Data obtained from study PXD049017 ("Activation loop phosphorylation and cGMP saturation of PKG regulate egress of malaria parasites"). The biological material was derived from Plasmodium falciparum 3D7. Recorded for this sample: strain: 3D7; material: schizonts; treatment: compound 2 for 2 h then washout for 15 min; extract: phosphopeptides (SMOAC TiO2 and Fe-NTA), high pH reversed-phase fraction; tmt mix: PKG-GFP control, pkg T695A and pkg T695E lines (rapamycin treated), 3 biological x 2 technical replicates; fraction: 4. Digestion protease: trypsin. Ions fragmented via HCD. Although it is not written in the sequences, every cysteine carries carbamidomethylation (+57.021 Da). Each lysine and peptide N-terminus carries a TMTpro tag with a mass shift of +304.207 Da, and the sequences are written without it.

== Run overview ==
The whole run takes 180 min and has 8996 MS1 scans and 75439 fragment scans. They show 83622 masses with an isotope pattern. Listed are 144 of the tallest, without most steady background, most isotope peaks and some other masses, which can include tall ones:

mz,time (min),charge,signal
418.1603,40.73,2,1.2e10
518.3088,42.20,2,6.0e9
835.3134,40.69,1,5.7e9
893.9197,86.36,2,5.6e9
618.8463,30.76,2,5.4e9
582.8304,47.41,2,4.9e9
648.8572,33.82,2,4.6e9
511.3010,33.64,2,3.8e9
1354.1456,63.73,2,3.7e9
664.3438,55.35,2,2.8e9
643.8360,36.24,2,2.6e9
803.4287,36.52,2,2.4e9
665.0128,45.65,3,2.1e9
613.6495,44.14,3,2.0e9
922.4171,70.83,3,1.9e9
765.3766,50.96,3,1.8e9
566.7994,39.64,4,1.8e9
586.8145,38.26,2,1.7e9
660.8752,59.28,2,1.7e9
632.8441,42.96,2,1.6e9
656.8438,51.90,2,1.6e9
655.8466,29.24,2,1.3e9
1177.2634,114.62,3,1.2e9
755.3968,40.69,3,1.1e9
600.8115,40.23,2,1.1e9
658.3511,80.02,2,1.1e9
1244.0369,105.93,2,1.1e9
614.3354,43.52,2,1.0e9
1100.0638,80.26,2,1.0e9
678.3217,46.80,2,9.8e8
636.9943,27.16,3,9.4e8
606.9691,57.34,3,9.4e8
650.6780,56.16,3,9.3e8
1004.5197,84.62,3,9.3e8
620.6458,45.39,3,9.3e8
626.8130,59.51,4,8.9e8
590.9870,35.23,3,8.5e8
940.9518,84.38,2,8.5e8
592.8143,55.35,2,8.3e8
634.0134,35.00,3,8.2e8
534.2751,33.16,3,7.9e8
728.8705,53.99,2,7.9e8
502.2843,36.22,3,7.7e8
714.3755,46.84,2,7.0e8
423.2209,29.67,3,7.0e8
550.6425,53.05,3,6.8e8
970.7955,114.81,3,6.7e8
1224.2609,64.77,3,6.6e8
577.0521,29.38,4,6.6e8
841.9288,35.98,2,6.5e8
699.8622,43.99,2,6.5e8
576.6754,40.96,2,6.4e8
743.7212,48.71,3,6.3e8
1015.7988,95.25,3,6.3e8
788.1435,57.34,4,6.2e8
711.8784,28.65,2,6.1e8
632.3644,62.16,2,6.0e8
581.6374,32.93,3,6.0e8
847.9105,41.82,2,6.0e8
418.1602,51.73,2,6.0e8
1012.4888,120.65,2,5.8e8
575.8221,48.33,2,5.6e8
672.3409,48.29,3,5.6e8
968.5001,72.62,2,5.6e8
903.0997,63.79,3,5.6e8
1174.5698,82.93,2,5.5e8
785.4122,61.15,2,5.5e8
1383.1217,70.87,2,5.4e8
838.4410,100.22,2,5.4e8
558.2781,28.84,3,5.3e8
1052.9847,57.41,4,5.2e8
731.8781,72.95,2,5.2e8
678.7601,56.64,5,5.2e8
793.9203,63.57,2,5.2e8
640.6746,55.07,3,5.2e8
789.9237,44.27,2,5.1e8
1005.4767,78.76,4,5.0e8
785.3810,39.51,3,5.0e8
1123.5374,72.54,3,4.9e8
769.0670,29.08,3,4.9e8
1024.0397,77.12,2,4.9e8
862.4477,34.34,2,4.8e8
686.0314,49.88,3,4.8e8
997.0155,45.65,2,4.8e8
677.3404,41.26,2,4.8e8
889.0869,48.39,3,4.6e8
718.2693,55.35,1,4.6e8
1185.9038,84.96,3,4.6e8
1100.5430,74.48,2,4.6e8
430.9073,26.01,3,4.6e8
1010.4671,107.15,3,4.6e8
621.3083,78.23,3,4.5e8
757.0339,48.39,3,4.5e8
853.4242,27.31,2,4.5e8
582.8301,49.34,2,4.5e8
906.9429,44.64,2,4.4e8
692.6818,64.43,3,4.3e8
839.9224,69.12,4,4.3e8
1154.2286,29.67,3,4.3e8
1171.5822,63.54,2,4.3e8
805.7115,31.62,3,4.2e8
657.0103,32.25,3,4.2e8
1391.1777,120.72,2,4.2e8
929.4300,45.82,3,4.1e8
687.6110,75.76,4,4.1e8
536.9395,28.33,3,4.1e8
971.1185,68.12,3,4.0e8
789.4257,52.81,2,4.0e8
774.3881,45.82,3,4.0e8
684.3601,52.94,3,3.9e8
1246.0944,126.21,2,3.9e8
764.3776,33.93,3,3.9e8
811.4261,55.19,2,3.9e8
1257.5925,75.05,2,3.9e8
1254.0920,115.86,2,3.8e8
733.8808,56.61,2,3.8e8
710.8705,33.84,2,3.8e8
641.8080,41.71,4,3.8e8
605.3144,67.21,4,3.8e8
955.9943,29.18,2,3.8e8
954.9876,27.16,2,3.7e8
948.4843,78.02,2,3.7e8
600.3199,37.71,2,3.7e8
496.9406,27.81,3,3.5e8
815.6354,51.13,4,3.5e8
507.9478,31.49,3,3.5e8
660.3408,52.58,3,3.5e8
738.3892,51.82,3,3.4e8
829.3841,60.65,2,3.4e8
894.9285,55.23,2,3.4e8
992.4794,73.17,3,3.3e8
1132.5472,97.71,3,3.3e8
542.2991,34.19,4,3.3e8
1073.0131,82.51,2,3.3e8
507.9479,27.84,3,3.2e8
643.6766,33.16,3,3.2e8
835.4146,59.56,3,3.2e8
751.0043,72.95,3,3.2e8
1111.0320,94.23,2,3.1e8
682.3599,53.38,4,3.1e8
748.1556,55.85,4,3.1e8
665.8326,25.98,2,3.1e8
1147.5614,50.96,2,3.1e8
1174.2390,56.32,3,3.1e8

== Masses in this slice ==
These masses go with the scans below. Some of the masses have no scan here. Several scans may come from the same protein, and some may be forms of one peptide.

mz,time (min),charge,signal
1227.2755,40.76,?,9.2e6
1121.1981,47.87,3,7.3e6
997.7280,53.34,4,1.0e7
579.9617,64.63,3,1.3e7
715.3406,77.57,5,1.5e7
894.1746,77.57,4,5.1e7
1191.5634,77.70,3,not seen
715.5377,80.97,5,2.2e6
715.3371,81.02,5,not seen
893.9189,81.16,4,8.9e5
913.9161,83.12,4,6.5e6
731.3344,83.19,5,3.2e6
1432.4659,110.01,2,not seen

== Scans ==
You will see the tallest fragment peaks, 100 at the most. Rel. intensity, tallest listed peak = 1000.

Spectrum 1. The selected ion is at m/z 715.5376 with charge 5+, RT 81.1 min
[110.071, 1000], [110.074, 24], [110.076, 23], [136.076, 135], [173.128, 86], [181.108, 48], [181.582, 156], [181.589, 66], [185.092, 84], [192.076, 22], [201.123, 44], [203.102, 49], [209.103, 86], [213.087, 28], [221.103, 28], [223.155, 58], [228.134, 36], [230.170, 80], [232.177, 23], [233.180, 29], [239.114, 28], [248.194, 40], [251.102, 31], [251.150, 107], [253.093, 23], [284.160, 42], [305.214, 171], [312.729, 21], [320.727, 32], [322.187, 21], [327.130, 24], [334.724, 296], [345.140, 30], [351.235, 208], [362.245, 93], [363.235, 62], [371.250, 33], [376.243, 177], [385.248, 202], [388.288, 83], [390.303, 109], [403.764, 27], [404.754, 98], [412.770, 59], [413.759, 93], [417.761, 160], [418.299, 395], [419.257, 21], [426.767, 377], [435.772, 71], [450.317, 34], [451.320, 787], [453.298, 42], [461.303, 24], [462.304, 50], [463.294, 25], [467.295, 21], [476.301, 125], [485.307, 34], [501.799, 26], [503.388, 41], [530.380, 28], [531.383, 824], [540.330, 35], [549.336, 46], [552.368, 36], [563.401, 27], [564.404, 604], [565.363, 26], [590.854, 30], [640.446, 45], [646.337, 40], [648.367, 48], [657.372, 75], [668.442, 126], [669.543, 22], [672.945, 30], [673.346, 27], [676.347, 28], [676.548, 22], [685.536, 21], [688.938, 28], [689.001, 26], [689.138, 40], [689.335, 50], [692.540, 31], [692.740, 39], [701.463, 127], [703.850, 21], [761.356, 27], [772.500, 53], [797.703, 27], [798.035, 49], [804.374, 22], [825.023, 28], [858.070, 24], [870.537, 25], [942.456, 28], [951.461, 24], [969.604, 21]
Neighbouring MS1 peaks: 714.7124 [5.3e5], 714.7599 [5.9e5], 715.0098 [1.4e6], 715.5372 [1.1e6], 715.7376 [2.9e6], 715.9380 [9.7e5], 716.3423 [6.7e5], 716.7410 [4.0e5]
Likeliest peptide: ILHTTVQT(ph)DYSSNRS(ph)NCETEAHLK with an M+1 precursor (prob. 0.15); else ILHTTVQT(ph)DYSS(ph)NRSNCETEAHLK with an M+1 precursor (prob. 0.15); else ILHTTVQTDY(ph)S(ph)SNRSN(deam)CETEAHLK (prob. 0.15); else ILHTTVQT(ph)DYS(ph)SNRSNCETEAHLK with an M+1 precursor (prob. 0.10); else other (prob. 0.45)
Protein: Cation diffusion facilitator family protein, putative (PF3D7_0715900, Q8IBU1), if the peptide is right
Ions assigned for the first candidate:
451.320,y1
564.404,y2
701.463,y3
351.235,y3 2+
772.500,y4
501.799,y6 2+
646.337,y8 2+
418.299,b1
531.383,b2
668.442,b3
334.724,b3 2+
385.248,b4 2+
870.537,b5
435.772,b5 2+
969.604,b6
485.307,b6 2+
549.336,b7 2+
376.243,b4-H2O 2+
426.767,b5-H2O 2+
476.301,b6-H2O 2+
540.330,b7-H2O 2+
590.854,b8-H3PO4 2+
648.367,b9-H3PO4 2+
390.303,a1
503.388,a2
640.446,a3
173.128,internal TV-CO
181.108,internal AH-CO
185.092,internal TT-H2O
201.123,internal TV
203.102,internal TT
209.103,internal AH
221.103,internal HT-H2O
223.155,internal LH-CO
228.134,internal VQ
239.114,internal HT
251.102,internal YS
251.150,internal LH
322.187,internal AHL
110.071,immonium H
136.076,immonium Y
305.214,tag ion

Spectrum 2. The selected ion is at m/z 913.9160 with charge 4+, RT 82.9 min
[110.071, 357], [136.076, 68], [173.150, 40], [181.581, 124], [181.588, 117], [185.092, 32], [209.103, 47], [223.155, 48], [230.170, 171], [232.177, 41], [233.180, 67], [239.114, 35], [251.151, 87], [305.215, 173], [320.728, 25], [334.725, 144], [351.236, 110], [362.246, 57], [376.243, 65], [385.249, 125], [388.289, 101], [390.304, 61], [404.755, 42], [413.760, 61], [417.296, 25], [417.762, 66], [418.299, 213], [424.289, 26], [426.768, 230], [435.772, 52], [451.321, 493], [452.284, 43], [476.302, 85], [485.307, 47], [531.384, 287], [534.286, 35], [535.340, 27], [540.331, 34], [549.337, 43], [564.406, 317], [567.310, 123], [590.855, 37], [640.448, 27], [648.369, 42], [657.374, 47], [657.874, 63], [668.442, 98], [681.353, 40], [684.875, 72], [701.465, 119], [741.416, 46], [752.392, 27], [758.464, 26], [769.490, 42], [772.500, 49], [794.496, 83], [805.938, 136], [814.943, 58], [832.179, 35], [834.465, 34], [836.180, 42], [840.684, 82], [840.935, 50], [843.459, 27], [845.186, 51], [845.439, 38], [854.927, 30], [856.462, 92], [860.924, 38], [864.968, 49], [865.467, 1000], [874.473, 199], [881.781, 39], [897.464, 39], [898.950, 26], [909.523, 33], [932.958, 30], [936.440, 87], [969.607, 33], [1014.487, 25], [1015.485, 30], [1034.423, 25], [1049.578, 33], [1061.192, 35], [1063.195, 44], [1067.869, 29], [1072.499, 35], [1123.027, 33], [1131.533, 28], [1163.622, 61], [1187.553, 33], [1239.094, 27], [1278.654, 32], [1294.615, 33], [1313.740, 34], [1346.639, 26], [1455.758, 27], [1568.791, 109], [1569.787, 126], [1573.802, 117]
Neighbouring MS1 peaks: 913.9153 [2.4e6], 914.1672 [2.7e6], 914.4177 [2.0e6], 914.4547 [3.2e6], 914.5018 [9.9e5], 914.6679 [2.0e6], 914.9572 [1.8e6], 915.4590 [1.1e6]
Likeliest peptide: ILHTTVQTDYS(ph)S(ph)NRS(ph)NCETEAHLK (prob. 0.10); else ILHTTVQTDY(ph)S(ph)SNRS(ph)NCETEAHLK (prob. 0.10); else ILHTTVQTDY(ph)SS(ph)NRS(ph)NCETEAHLK (prob. 0.10); else ILHTTVQTDY(ph)S(ph)S(ph)NRSNCETEAHLK (prob. 0.10); else other (prob. 0.60)
The peaks do not settle the modification site.
Protein: Cation diffusion facilitator family protein, putative (PF3D7_0715900, Q8IBU1), if the peptide is right
Ions assigned for the first candidate:
451.321,y1
564.406,y2
701.465,y3
351.236,y3 2+
772.500,y4
418.299,b1
531.384,b2
668.442,b3
334.725,b3 2+
769.490,b4
385.249,b4 2+
435.772,b5 2+
969.607,b6
485.307,b6 2+
549.337,b7 2+
1313.740,b9
657.374,b9 2+
376.243,b4-H2O 2+
426.768,b5-H2O 2+
476.302,b6-H2O 2+
540.331,b7-H2O 2+
590.855,b8-H2O 2+
648.369,b9-H2O 2+
390.304,a1
640.448,a3
110.071,immonium H
136.076,immonium Y
305.215,tag ion
657.874,b9 2+ M+1

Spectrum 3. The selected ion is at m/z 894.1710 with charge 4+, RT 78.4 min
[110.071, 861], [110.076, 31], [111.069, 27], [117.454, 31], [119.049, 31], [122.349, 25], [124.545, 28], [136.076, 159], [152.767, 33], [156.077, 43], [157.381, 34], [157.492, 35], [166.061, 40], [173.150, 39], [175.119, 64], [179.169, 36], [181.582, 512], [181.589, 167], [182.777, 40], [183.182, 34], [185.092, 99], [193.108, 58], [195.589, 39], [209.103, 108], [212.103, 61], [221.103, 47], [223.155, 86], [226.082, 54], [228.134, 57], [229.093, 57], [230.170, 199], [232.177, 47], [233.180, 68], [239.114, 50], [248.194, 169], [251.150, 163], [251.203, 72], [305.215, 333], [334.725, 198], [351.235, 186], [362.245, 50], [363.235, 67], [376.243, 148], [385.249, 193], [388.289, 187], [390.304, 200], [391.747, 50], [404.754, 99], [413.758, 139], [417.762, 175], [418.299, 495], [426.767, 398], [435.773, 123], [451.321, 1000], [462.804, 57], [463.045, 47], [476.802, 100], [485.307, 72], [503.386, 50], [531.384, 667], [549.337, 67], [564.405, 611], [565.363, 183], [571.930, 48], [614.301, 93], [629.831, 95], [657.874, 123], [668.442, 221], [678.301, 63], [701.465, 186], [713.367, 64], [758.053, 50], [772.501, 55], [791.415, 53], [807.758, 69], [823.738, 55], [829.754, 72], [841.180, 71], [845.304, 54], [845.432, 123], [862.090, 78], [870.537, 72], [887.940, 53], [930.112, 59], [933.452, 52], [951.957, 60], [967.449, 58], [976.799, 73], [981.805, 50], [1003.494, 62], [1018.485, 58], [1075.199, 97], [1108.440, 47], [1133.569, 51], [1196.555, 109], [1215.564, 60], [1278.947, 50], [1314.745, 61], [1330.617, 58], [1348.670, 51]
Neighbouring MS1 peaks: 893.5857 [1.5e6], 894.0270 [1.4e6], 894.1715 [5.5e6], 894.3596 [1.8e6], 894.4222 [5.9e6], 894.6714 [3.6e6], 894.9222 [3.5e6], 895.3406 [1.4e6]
Likeliest peptide: ILHTTVQTDYSS(ph)NRS(ph)NCETEAHLK with an M+1 precursor (prob. 0.10); else ILHTTVQTDY(ph)SSNRS(ph)NCETEAHLK with an M+1 precursor (prob. 0.10); else ILHTTVQTDY(ph)SS(ph)NRSNCETEAHLK with an M+1 precursor (prob. 0.05); else ILHTTVQTDYS(ph)S(ph)NRSNCETEAHLK with an M+1 precursor (prob. 0.05); else other (prob. 0.70)
The peaks do not settle the modification site.
Protein: Cation diffusion facilitator family protein, putative (PF3D7_0715900, Q8IBU1), if the peptide is right
Ions assigned for the first candidate:
451.321,y1
564.405,y2
701.465,y3
351.235,y3 2+
772.501,y4
418.299,b1
531.384,b2
668.442,b3
334.725,b3 2+
385.249,b4 2+
870.537,b5
435.773,b5 2+
485.307,b6 2+
549.337,b7 2+
376.243,b4-H2O 2+
426.767,b5-H2O 2+
390.304,a1
503.386,a2
209.103,internal AH
221.103,internal HT-H2O
223.155,internal LH-CO
228.134,internal VQ
239.114,internal HT
251.150,internal LH
110.071,immonium H
136.076,immonium Y
305.215,tag ion

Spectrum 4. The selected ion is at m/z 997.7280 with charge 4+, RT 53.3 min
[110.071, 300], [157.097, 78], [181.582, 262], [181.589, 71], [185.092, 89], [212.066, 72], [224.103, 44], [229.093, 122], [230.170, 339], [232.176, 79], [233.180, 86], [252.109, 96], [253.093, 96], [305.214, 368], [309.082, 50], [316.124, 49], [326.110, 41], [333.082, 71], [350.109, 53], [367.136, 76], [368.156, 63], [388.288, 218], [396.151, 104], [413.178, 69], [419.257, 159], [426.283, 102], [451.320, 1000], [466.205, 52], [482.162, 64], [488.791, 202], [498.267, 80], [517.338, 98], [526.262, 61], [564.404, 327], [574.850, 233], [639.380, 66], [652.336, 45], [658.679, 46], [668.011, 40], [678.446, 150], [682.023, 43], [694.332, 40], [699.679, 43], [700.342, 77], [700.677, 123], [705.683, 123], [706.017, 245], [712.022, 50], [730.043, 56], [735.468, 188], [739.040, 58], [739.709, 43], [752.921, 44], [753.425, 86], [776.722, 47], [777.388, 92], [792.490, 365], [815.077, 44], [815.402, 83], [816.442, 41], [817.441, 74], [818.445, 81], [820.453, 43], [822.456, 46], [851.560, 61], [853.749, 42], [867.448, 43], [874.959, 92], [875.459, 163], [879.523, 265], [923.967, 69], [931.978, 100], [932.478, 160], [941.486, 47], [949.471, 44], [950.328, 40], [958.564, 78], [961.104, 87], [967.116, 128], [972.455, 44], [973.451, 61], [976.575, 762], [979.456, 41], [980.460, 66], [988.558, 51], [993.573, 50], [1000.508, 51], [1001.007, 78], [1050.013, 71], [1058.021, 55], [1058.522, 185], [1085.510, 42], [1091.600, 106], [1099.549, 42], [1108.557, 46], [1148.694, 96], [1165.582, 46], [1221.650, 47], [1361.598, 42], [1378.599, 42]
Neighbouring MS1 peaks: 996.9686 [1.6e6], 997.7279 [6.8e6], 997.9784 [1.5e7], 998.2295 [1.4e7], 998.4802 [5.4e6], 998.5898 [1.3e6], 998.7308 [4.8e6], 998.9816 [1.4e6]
Likeliest peptide: NKLS(ph)DQNNEDNHDVNNNNEDPSGGNLK (prob. 0.99)
Protein: Uncharacterized protein (PF3D7_1369500, A0A5K1K8X7)
Ions assigned:
451.320,y1
564.404,y2
678.446,y3
735.468,y4
792.490,y5
879.523,y6
976.575,y7
488.791,y7 2+
1091.600,y8
419.257,b1
851.560,b2
426.283,b2 2+
958.564,y7-H2O
517.338,b4-H3PO4 2+
1148.694,b5-H3PO4
574.850,b5-H3PO4 2+
752.921,b8-H3PO4 2+
817.441,b9-H3PO4 2+
874.959,b10-H3PO4 2+
931.978,b11-H3PO4 2+
972.455,b11-NH3 2+
1000.508,b12-H3PO4 2+
1058.021,b13-H3PO4 2+
157.097,internal PS-CO
185.092,internal PS
229.093,internal NN
252.109,internal NH
253.093,internal HD
316.124,internal SGGN
367.136,internal DNH
413.178,internal PSGGN
466.205,internal NHDV
482.162,internal DNHD
526.262,internal PSGGNL
110.071,immonium H
305.214,tag ion
875.459,b10-H3PO4 2+ M+1
932.478,b11-H3PO4 2+ M+1
1001.007,b12-H3PO4 2+ M+1

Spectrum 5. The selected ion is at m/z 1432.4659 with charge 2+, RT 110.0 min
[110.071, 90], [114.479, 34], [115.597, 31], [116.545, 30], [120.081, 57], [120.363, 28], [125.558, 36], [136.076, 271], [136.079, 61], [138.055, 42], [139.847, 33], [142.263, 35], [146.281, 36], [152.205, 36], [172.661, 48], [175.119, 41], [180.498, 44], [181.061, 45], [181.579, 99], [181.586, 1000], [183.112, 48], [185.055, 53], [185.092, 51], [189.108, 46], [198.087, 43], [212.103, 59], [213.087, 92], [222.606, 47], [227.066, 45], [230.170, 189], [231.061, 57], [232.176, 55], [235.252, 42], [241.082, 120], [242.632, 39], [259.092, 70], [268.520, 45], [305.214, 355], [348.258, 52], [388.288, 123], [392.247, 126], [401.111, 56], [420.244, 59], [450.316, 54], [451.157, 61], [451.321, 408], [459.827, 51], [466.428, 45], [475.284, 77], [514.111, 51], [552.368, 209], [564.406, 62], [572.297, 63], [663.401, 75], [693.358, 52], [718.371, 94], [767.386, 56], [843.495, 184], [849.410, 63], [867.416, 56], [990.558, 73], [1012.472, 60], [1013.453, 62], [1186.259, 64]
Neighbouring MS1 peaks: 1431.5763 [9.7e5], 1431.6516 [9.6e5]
Likeliest peptide: none found

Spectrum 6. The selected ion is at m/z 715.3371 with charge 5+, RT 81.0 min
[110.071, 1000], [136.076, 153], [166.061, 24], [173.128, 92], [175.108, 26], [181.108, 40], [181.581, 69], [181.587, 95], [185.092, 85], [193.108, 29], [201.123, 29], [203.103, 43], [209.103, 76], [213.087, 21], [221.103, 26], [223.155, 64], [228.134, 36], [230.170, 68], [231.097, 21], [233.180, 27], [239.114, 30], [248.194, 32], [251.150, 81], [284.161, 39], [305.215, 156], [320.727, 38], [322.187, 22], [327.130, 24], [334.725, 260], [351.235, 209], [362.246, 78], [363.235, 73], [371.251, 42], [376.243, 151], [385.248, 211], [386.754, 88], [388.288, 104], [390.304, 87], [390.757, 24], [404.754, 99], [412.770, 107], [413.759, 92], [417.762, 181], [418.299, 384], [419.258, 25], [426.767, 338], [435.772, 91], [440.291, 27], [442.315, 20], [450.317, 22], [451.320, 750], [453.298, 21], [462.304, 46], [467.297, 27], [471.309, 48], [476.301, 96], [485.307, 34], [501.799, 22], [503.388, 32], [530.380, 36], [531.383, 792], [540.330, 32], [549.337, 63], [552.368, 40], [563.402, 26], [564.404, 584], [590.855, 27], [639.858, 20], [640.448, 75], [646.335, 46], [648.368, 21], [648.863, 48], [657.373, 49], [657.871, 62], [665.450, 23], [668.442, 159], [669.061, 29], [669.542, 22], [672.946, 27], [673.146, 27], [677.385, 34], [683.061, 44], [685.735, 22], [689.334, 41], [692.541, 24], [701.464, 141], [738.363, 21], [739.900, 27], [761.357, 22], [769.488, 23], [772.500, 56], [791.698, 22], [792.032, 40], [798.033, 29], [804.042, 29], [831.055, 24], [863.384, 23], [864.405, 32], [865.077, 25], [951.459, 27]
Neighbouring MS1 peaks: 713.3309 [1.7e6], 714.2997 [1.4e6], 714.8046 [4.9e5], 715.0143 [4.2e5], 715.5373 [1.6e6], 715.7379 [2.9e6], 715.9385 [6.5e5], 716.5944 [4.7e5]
Likeliest peptide: ILHTT(ph)VQTDYSSNRS(ph)NCETEAHLK (prob. 0.20); else ILHTT(ph)VQTDYSS(ph)NRSNCETEAHLK (prob. 0.20); else ILHTT(ph)VQTDYS(ph)SNRSNCETEAHLK (prob. 0.15); else ILHTT(ph)VQTDY(ph)SSNRSNCETEAHLK (prob. 0.10); else other (prob. 0.35)
The peaks do not settle the modification site.
Protein: Cation diffusion facilitator family protein, putative (PF3D7_0715900, Q8IBU1), if the peptide is right
Ions assigned for the first candidate:
451.320,y1
564.404,y2
701.464,y3
351.235,y3 2+
772.500,y4
386.754,y4 2+
501.799,y6 2+
646.335,y8 2+
418.299,b1
531.383,b2
668.442,b3
334.725,b3 2+
769.488,b4
385.248,b4 2+
376.243,b4-H2O 2+
426.767,b5-H3PO4 2+
476.301,b6-H3PO4 2+
540.330,b7-H3PO4 2+
590.855,b8-H3PO4 2+
648.368,b9-H3PO4 2+
390.304,a1
503.388,a2
640.448,a3
181.108,internal AH-CO
203.103,internal ET-CO
209.103,internal AH
213.087,internal ET-H2O
221.103,internal HT-H2O
223.155,internal LH-CO
228.134,internal VQ
231.097,internal ET
239.114,internal HT
251.150,internal LH
322.187,internal AHL
110.071,immonium H
136.076,immonium Y
305.215,tag ion

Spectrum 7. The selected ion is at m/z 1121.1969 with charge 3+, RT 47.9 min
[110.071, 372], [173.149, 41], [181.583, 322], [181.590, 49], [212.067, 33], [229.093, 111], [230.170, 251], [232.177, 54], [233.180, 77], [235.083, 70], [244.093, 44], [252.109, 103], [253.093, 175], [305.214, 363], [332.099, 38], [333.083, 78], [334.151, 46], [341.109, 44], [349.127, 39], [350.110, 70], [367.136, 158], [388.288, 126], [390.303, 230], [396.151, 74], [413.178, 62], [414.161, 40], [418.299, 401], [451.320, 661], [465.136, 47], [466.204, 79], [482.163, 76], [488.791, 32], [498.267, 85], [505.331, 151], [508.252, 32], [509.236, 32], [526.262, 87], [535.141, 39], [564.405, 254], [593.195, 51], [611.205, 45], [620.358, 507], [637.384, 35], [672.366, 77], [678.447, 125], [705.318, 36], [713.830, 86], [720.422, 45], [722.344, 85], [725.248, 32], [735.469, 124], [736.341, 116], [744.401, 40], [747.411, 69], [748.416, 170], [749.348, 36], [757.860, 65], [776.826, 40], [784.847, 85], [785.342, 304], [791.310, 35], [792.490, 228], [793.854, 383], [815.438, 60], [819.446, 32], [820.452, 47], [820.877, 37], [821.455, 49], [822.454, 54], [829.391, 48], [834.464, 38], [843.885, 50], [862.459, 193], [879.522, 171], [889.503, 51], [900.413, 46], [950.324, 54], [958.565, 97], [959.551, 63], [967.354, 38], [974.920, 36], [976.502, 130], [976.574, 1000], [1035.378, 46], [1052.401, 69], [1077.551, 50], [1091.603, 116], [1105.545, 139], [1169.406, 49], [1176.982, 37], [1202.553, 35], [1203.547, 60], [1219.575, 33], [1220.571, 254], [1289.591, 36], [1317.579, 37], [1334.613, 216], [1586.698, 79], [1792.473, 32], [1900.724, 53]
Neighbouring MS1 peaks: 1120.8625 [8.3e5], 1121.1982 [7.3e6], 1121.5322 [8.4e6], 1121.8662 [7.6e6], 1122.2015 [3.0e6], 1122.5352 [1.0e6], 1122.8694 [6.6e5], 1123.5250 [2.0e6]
Against scan 4, the neutral mass is about 626.31 Da lighter. Recurring here: scan 4's y2, y3, y4, y5, y6, y7, y7 2+ and y8.
Likeliest peptide: LSDQNNEDNHDVNNNNEDPSGGNLK (prob. 0.99)
Protein: Uncharacterized protein (PF3D7_1369500, A0A5K1K8X7)
Ions assigned:
451.320,y1
564.405,y2
678.447,y3
735.469,y4
792.490,y5
879.522,y6
976.574,y7
488.791,y7 2+
1091.603,y8
418.299,b1
505.331,b2
620.358,b3
748.416,b4
862.459,b5
976.502,b6
1105.545,b7
1220.571,b8
1334.613,b9
736.341,b10 2+
1586.698,b11
793.854,b11 2+
900.413,b13 2+
958.565,y7-H2O
959.551,y7-NH3
1202.553,b8-H2O
1203.547,b8-NH3
1317.579,b9-NH3
784.847,b11-H2O 2+
785.342,b11-NH3 2+
390.303,a1
720.422,a4
834.464,a5
1077.551,a7
229.093,internal NN
244.093,internal DQ
252.109,internal NH
253.093,internal HD
367.136,internal DNH
413.178,internal PSGGN
466.204,internal NHDV
482.163,internal DNHD
526.262,internal PSGGNL
110.071,immonium H
305.214,tag ion

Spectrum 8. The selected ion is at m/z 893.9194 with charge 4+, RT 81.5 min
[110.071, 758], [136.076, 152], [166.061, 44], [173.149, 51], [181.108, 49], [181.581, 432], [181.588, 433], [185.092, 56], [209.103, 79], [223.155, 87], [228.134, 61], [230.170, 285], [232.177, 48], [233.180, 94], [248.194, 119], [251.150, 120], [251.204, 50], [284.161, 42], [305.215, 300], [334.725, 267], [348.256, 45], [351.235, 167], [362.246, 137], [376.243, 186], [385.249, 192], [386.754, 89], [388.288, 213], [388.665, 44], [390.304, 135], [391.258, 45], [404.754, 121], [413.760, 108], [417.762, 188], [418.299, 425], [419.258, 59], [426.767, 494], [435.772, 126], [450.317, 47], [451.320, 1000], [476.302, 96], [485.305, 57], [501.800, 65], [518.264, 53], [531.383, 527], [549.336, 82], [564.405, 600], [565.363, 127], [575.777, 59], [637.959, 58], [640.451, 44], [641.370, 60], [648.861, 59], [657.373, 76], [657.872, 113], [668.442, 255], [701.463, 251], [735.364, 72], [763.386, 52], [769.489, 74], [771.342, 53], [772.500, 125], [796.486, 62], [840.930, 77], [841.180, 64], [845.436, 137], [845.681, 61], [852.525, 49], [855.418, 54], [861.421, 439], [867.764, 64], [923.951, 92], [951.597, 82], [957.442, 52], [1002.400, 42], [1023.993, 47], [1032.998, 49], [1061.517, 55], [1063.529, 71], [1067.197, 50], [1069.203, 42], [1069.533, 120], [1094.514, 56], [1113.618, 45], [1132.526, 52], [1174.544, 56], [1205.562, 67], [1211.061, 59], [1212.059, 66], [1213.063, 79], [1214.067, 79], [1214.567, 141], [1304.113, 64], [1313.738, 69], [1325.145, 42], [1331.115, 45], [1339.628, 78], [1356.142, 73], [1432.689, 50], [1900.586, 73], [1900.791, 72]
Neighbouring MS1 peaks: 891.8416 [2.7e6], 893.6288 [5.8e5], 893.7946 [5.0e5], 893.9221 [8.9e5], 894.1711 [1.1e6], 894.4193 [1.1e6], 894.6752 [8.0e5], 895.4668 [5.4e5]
Likeliest peptide: ILHTTVQTDYSS(ph)NRS(ph)NCETEAHLK (prob. 0.20); else ILHTTVQTDYS(ph)S(ph)NRSNCETEAHLK (prob. 0.15); else ILHTTVQTDYS(ph)SNRS(ph)NCETEAHLK (prob. 0.15); else ILHTTVQTDY(ph)SSNRS(ph)NCETEAHLK (prob. 0.10); else other (prob. 0.40)
The peaks do not settle the modification site.
Protein: Cation diffusion facilitator family protein, putative (PF3D7_0715900, Q8IBU1), if the peptide is right
Ions assigned for the first candidate:
451.320,y1
564.405,y2
701.463,y3
351.235,y3 2+
772.500,y4
386.754,y4 2+
501.800,y6 2+
418.299,b1
531.383,b2
668.442,b3
334.725,b3 2+
769.489,b4
385.249,b4 2+
435.772,b5 2+
485.305,b6 2+
549.336,b7 2+
1313.738,b9
657.373,b9 2+
1113.618,y7-H2O
376.243,b4-H2O 2+
852.525,b5-H2O
426.767,b5-H2O 2+
951.597,b6-H2O
476.302,b6-H2O 2+
648.861,b9-NH3 2+
390.304,a1
640.451,a3
181.108,internal AH-CO
209.103,internal AH
223.155,internal LH-CO
228.134,internal VQ
251.150,internal LH
110.071,immonium H
136.076,immonium Y
305.215,tag ion
657.872,b9 2+ M+1

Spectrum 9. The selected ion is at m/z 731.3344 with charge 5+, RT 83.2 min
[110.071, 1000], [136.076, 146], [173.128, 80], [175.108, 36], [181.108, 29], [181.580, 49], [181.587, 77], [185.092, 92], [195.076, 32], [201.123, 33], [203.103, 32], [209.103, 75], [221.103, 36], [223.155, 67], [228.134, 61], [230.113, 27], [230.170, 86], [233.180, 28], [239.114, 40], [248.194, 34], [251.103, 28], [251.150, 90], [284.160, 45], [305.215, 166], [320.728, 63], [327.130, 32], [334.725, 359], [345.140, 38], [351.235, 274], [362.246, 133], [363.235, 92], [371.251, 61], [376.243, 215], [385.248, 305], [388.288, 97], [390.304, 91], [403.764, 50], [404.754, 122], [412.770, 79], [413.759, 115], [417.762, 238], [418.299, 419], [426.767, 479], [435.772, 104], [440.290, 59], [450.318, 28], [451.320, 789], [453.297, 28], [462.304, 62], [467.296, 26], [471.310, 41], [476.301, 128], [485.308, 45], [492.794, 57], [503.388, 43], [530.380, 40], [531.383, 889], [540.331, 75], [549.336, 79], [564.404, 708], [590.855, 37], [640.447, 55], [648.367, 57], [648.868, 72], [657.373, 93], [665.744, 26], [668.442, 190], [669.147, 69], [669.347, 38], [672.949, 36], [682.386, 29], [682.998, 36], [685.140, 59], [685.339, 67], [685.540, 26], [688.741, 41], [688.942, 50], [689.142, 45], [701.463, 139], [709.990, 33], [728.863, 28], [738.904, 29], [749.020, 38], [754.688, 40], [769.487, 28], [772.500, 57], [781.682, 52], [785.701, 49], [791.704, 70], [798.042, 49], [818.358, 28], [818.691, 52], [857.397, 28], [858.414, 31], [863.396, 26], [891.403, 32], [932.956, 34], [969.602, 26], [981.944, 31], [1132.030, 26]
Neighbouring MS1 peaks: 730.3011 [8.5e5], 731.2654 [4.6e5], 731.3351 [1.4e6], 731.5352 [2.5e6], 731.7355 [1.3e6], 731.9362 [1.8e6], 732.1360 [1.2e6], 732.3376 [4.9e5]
Likeliest peptide: ILHTTVQT(ph)DYSSNRS(ph)NCET(ph)EAHLK (prob. 0.10); else ILHTTVQT(ph)DYSS(ph)NRSNCET(ph)EAHLK (prob. 0.05); else ILHTTVQTDYSS(ph)NRS(ph)NCET(ph)EAHLK (prob. 0.05); else ILHTTVQTDYS(ph)SNRS(ph)NCET(ph)EAHLK (prob. 0.05); else other (prob. 0.75)
The peaks do not settle the modification site.
Protein: Cation diffusion facilitator family protein, putative (PF3D7_0715900, Q8IBU1), if the peptide is right
Ions assigned for the first candidate:
451.320,y1
564.404,y2
701.463,y3
351.235,y3 2+
772.500,y4
418.299,b1
531.383,b2
668.442,b3
334.725,b3 2+
769.487,b4
385.248,b4 2+
435.772,b5 2+
969.602,b6
485.308,b6 2+
549.336,b7 2+
492.794,y6-H3PO4 2+
376.243,b4-H2O 2+
426.767,b5-H2O 2+
476.301,b6-H2O 2+
540.331,b7-H2O 2+
590.855,b8-H3PO4 2+
648.367,b9-H3PO4 2+
390.304,a1
503.388,a2
640.447,a3
173.128,internal TV-CO
175.108,internal TT-CO
181.108,internal AH-CO
185.092,internal TT-H2O
201.123,internal TV
203.103,internal TT
209.103,internal AH
221.103,internal HT-H2O
223.155,internal LH-CO
228.134,internal VQ
239.114,internal HT
251.103,internal YS
251.150,internal LH
110.071,immonium H
136.076,immonium Y
305.215,tag ion
648.868,b9-H3PO4 2+ M+1

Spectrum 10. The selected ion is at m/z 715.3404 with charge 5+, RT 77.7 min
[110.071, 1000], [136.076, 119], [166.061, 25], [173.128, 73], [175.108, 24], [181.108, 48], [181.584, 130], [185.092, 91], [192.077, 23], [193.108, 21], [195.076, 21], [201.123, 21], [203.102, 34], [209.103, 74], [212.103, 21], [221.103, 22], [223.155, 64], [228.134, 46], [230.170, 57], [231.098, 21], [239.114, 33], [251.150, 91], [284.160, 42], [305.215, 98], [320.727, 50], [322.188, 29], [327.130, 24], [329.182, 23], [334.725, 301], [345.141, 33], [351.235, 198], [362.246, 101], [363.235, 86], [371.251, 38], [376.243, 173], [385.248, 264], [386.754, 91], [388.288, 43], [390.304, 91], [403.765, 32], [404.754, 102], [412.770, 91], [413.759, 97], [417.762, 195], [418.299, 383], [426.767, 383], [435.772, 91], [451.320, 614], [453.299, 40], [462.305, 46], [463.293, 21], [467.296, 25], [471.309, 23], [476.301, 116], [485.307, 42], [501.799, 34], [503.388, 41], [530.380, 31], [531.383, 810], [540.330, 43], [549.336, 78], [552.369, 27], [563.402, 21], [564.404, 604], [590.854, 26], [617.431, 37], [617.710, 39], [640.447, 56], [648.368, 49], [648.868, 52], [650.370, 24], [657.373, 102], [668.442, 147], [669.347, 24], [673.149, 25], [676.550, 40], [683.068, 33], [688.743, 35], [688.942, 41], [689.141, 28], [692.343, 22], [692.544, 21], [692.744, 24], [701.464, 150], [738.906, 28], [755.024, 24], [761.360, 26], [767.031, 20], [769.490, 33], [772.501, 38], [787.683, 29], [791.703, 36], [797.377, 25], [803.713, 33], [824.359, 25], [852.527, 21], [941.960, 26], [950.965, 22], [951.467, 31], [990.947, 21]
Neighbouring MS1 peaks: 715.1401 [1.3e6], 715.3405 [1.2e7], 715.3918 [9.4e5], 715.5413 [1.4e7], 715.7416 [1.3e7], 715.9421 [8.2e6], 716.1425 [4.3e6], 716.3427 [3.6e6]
Likeliest peptide: ILHTT(ph)VQTDYSSNRS(ph)NCETEAHLK (prob. 0.15); else ILHTT(ph)VQTDYSS(ph)NRSNCETEAHLK (prob. 0.15); else ILHTT(ph)VQTDYS(ph)SNRSNCETEAHLK (prob. 0.10); else ILHTTVQT(ph)DYSSNRS(ph)NCETEAHLK (prob. 0.10); else other (prob. 0.50)
The peaks do not settle the modification site.
Protein: Cation diffusion facilitator family protein, putative (PF3D7_0715900, Q8IBU1), if the peptide is right
Ions assigned for the first candidate:
451.320,y1
564.404,y2
701.464,y3
351.235,y3 2+
772.501,y4
386.754,y4 2+
501.799,y6 2+
418.299,b1
531.383,b2
668.442,b3
334.725,b3 2+
769.490,b4
385.248,b4 2+
376.243,b4-H2O 2+
852.527,b5-H3PO4
426.767,b5-H3PO4 2+
476.301,b6-H3PO4 2+
540.330,b7-H3PO4 2+
590.854,b8-H3PO4 2+
648.368,b9-H3PO4 2+
390.304,a1
503.388,a2
640.447,a3
181.108,internal AH-CO
203.102,internal ET-CO
209.103,internal AH
221.103,internal HT-H2O
223.155,internal LH-CO
228.134,internal VQ
231.098,internal ET
239.114,internal HT
251.150,internal LH
322.188,internal AHL
327.130,internal QTD-H2O
329.182,internal VQT
345.141,internal QTD
110.071,immonium H
136.076,immonium Y
305.215,tag ion
648.868,b9-H3PO4 2+ M+1

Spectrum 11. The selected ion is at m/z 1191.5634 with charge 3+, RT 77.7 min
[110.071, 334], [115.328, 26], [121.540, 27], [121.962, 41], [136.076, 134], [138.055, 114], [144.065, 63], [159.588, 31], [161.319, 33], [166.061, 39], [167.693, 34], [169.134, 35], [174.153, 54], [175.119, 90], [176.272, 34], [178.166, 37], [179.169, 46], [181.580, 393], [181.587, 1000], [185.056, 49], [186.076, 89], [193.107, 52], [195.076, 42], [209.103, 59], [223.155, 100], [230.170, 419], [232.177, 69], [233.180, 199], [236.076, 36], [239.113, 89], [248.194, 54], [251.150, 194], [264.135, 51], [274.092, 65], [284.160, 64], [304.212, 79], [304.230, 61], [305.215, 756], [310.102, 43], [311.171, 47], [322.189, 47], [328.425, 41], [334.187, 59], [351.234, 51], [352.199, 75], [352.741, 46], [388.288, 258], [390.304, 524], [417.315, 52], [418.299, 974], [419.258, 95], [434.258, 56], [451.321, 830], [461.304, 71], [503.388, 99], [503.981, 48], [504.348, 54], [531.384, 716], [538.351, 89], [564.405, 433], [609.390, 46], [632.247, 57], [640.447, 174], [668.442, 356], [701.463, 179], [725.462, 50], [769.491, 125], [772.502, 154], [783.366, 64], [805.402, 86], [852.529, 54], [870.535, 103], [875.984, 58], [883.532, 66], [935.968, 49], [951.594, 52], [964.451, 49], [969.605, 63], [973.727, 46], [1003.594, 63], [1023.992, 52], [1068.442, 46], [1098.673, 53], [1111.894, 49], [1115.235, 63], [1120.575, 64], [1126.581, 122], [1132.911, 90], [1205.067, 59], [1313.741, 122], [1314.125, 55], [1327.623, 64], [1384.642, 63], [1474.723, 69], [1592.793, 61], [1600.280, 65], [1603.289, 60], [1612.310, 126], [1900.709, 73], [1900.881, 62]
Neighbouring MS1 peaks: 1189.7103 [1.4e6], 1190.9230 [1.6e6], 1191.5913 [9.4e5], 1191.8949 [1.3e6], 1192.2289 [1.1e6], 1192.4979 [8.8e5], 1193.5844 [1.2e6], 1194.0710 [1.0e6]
Likeliest peptide: ILHTTVQTDY(ph)SSNRS(ph)NCETEAHLK (prob. 0.25); else ILHTTVQTDY(ph)SSNRSNCET(ph)EAHLK (prob. 0.20); else ILHTTVQTDYSS(ph)NRS(ph)NCETEAHLK (prob. 0.15); else ILHTTVQTDY(ph)SS(ph)NRSNCETEAHLK (prob. 0.10); else other (prob. 0.30)
The peaks do not settle the modification site.
Protein: Cation diffusion facilitator family protein, putative (PF3D7_0715900, Q8IBU1), if the peptide is right
Ions assigned for the first candidate:
451.321,y1
564.405,y2
701.463,y3
351.234,y3 2+
772.502,y4
418.299,b1
531.384,b2
668.442,b3
769.491,b4
870.535,b5
969.605,b6
1313.741,b9
883.532,y5-H2O
1474.723,y10-H3PO4
852.529,b5-H2O
951.594,b6-H2O
390.304,a1
503.388,a2
640.447,a3
209.103,internal AH
223.155,internal LH-CO
239.113,internal HT
251.150,internal LH
322.189,internal AHL
334.187,internal LHT-H2O
352.199,internal LHT
110.071,immonium H
136.076,immonium Y
305.215,tag ion

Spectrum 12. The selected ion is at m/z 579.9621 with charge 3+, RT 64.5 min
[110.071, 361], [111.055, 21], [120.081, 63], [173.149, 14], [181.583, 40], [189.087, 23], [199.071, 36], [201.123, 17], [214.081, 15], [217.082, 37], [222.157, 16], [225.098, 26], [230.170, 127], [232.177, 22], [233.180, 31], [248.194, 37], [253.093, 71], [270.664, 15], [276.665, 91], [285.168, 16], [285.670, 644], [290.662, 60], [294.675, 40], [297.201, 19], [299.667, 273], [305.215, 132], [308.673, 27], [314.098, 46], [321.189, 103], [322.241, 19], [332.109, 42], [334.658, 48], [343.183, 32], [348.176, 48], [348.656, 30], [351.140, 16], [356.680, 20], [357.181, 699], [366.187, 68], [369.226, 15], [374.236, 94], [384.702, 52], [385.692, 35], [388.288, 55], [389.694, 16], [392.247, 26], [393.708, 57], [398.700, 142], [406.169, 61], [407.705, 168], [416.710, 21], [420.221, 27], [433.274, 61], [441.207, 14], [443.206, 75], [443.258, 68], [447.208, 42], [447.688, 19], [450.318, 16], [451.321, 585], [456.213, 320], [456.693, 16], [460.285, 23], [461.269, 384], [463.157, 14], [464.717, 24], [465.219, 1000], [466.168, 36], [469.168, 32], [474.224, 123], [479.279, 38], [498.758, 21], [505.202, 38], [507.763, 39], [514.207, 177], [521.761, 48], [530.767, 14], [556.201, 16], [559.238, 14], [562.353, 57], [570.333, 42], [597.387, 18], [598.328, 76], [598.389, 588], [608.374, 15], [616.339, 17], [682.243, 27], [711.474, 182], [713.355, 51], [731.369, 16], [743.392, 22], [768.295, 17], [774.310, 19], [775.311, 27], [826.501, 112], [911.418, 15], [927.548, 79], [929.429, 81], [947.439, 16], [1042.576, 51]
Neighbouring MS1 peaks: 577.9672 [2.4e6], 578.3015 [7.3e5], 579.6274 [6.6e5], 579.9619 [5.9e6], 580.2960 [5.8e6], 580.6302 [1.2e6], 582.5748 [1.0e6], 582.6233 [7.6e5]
Likeliest peptide: SS(ph)HDTDLFK (prob. 0.60); else S(ph)SHDTDLFK (prob. 0.35)
The peaks do not settle the modification site.
Protein: ATPase AAA-type core domain-containing protein (PF3D7_0313400, O77339)
Ions assigned for the first candidate:
451.321,y1
598.389,y2
711.474,y3
826.501,y4
927.548,y5
1042.576,y6
392.247,b1
348.656,b3 2+
406.169,b4 2+
456.693,b5 2+
514.207,b6 2+
461.269,b2-H3PO4
598.328,b3-H3PO4
299.667,b3-H3PO4 2+
713.355,b4-H3PO4
357.181,b4-H3PO4 2+
407.705,b5-H3PO4 2+
447.688,b5-H2O 2+
929.429,b6-H3PO4
465.219,b6-H3PO4 2+
505.202,b6-H2O 2+
521.761,b7-H3PO4 2+
189.087,internal DT-CO
199.071,internal DT-H2O
217.082,internal DT
225.098,internal HD-CO
253.093,internal HD
314.098,internal DTD-H2O
332.109,internal DTD
469.168,internal HDTD
110.071,immonium H
120.081,immonium F
305.215,tag ion

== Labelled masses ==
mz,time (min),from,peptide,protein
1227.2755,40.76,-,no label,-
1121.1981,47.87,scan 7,LSDQNNEDNHDVNNNNEDPSGGNLK,Uncharacterized protein (A0A5K1K8X7)
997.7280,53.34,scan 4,NKLS(ph)DQNNEDNHDVNNNNEDPSGGNLK,Uncharacterized protein (A0A5K1K8X7)
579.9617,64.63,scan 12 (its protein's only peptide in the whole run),SS(ph)HDTDLFK (site uncertain),ATPase AAA-type core domain-containing protein (O77339) (rests on one peptide)
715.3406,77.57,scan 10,ILHTT(ph)VQTDYSSNRS(ph)NCETEAHLK (only a guess),"Cation diffusion facilitator family protein, putative (Q8IBU1), if the peptide is right"
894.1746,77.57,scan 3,ILHTTVQTDYSS(ph)NRS(ph)NCETEAHLK with an M+1 precursor (only a guess),"Cation diffusion facilitator family protein, putative (Q8IBU1), if the peptide is right"
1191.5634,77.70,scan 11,ILHTTVQTDY(ph)SSNRS(ph)NCETEAHLK (only a guess),"Cation diffusion facilitator family protein, putative (Q8IBU1), if the peptide is right"
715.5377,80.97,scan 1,ILHTTVQT(ph)DYSSNRS(ph)NCETEAHLK with an M+1 precursor (only a guess),"Cation diffusion facilitator family protein, putative (Q8IBU1), if the peptide is right"
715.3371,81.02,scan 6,ILHTT(ph)VQTDYSSNRS(ph)NCETEAHLK (only a guess),"Cation diffusion facilitator family protein, putative (Q8IBU1), if the peptide is right"
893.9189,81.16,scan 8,ILHTTVQTDYSS(ph)NRS(ph)NCETEAHLK (only a guess),"Cation diffusion facilitator family protein, putative (Q8IBU1), if the peptide is right"
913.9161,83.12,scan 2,ILHTTVQTDYS(ph)S(ph)NRS(ph)NCETEAHLK (only a guess),"Cation diffusion facilitator family protein, putative (Q8IBU1), if the peptide is right"
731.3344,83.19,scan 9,ILHTTVQT(ph)DYSSNRS(ph)NCET(ph)EAHLK (only a guess),"Cation diffusion facilitator family protein, putative (Q8IBU1), if the peptide is right"
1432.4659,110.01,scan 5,no label,-

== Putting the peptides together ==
- Scans 4 and 7: 2 peptides of Uncharacterized protein (PF3D7_1369500, A0A5K1K8X7). These scans cover residues 275-301 of its 1106 residues.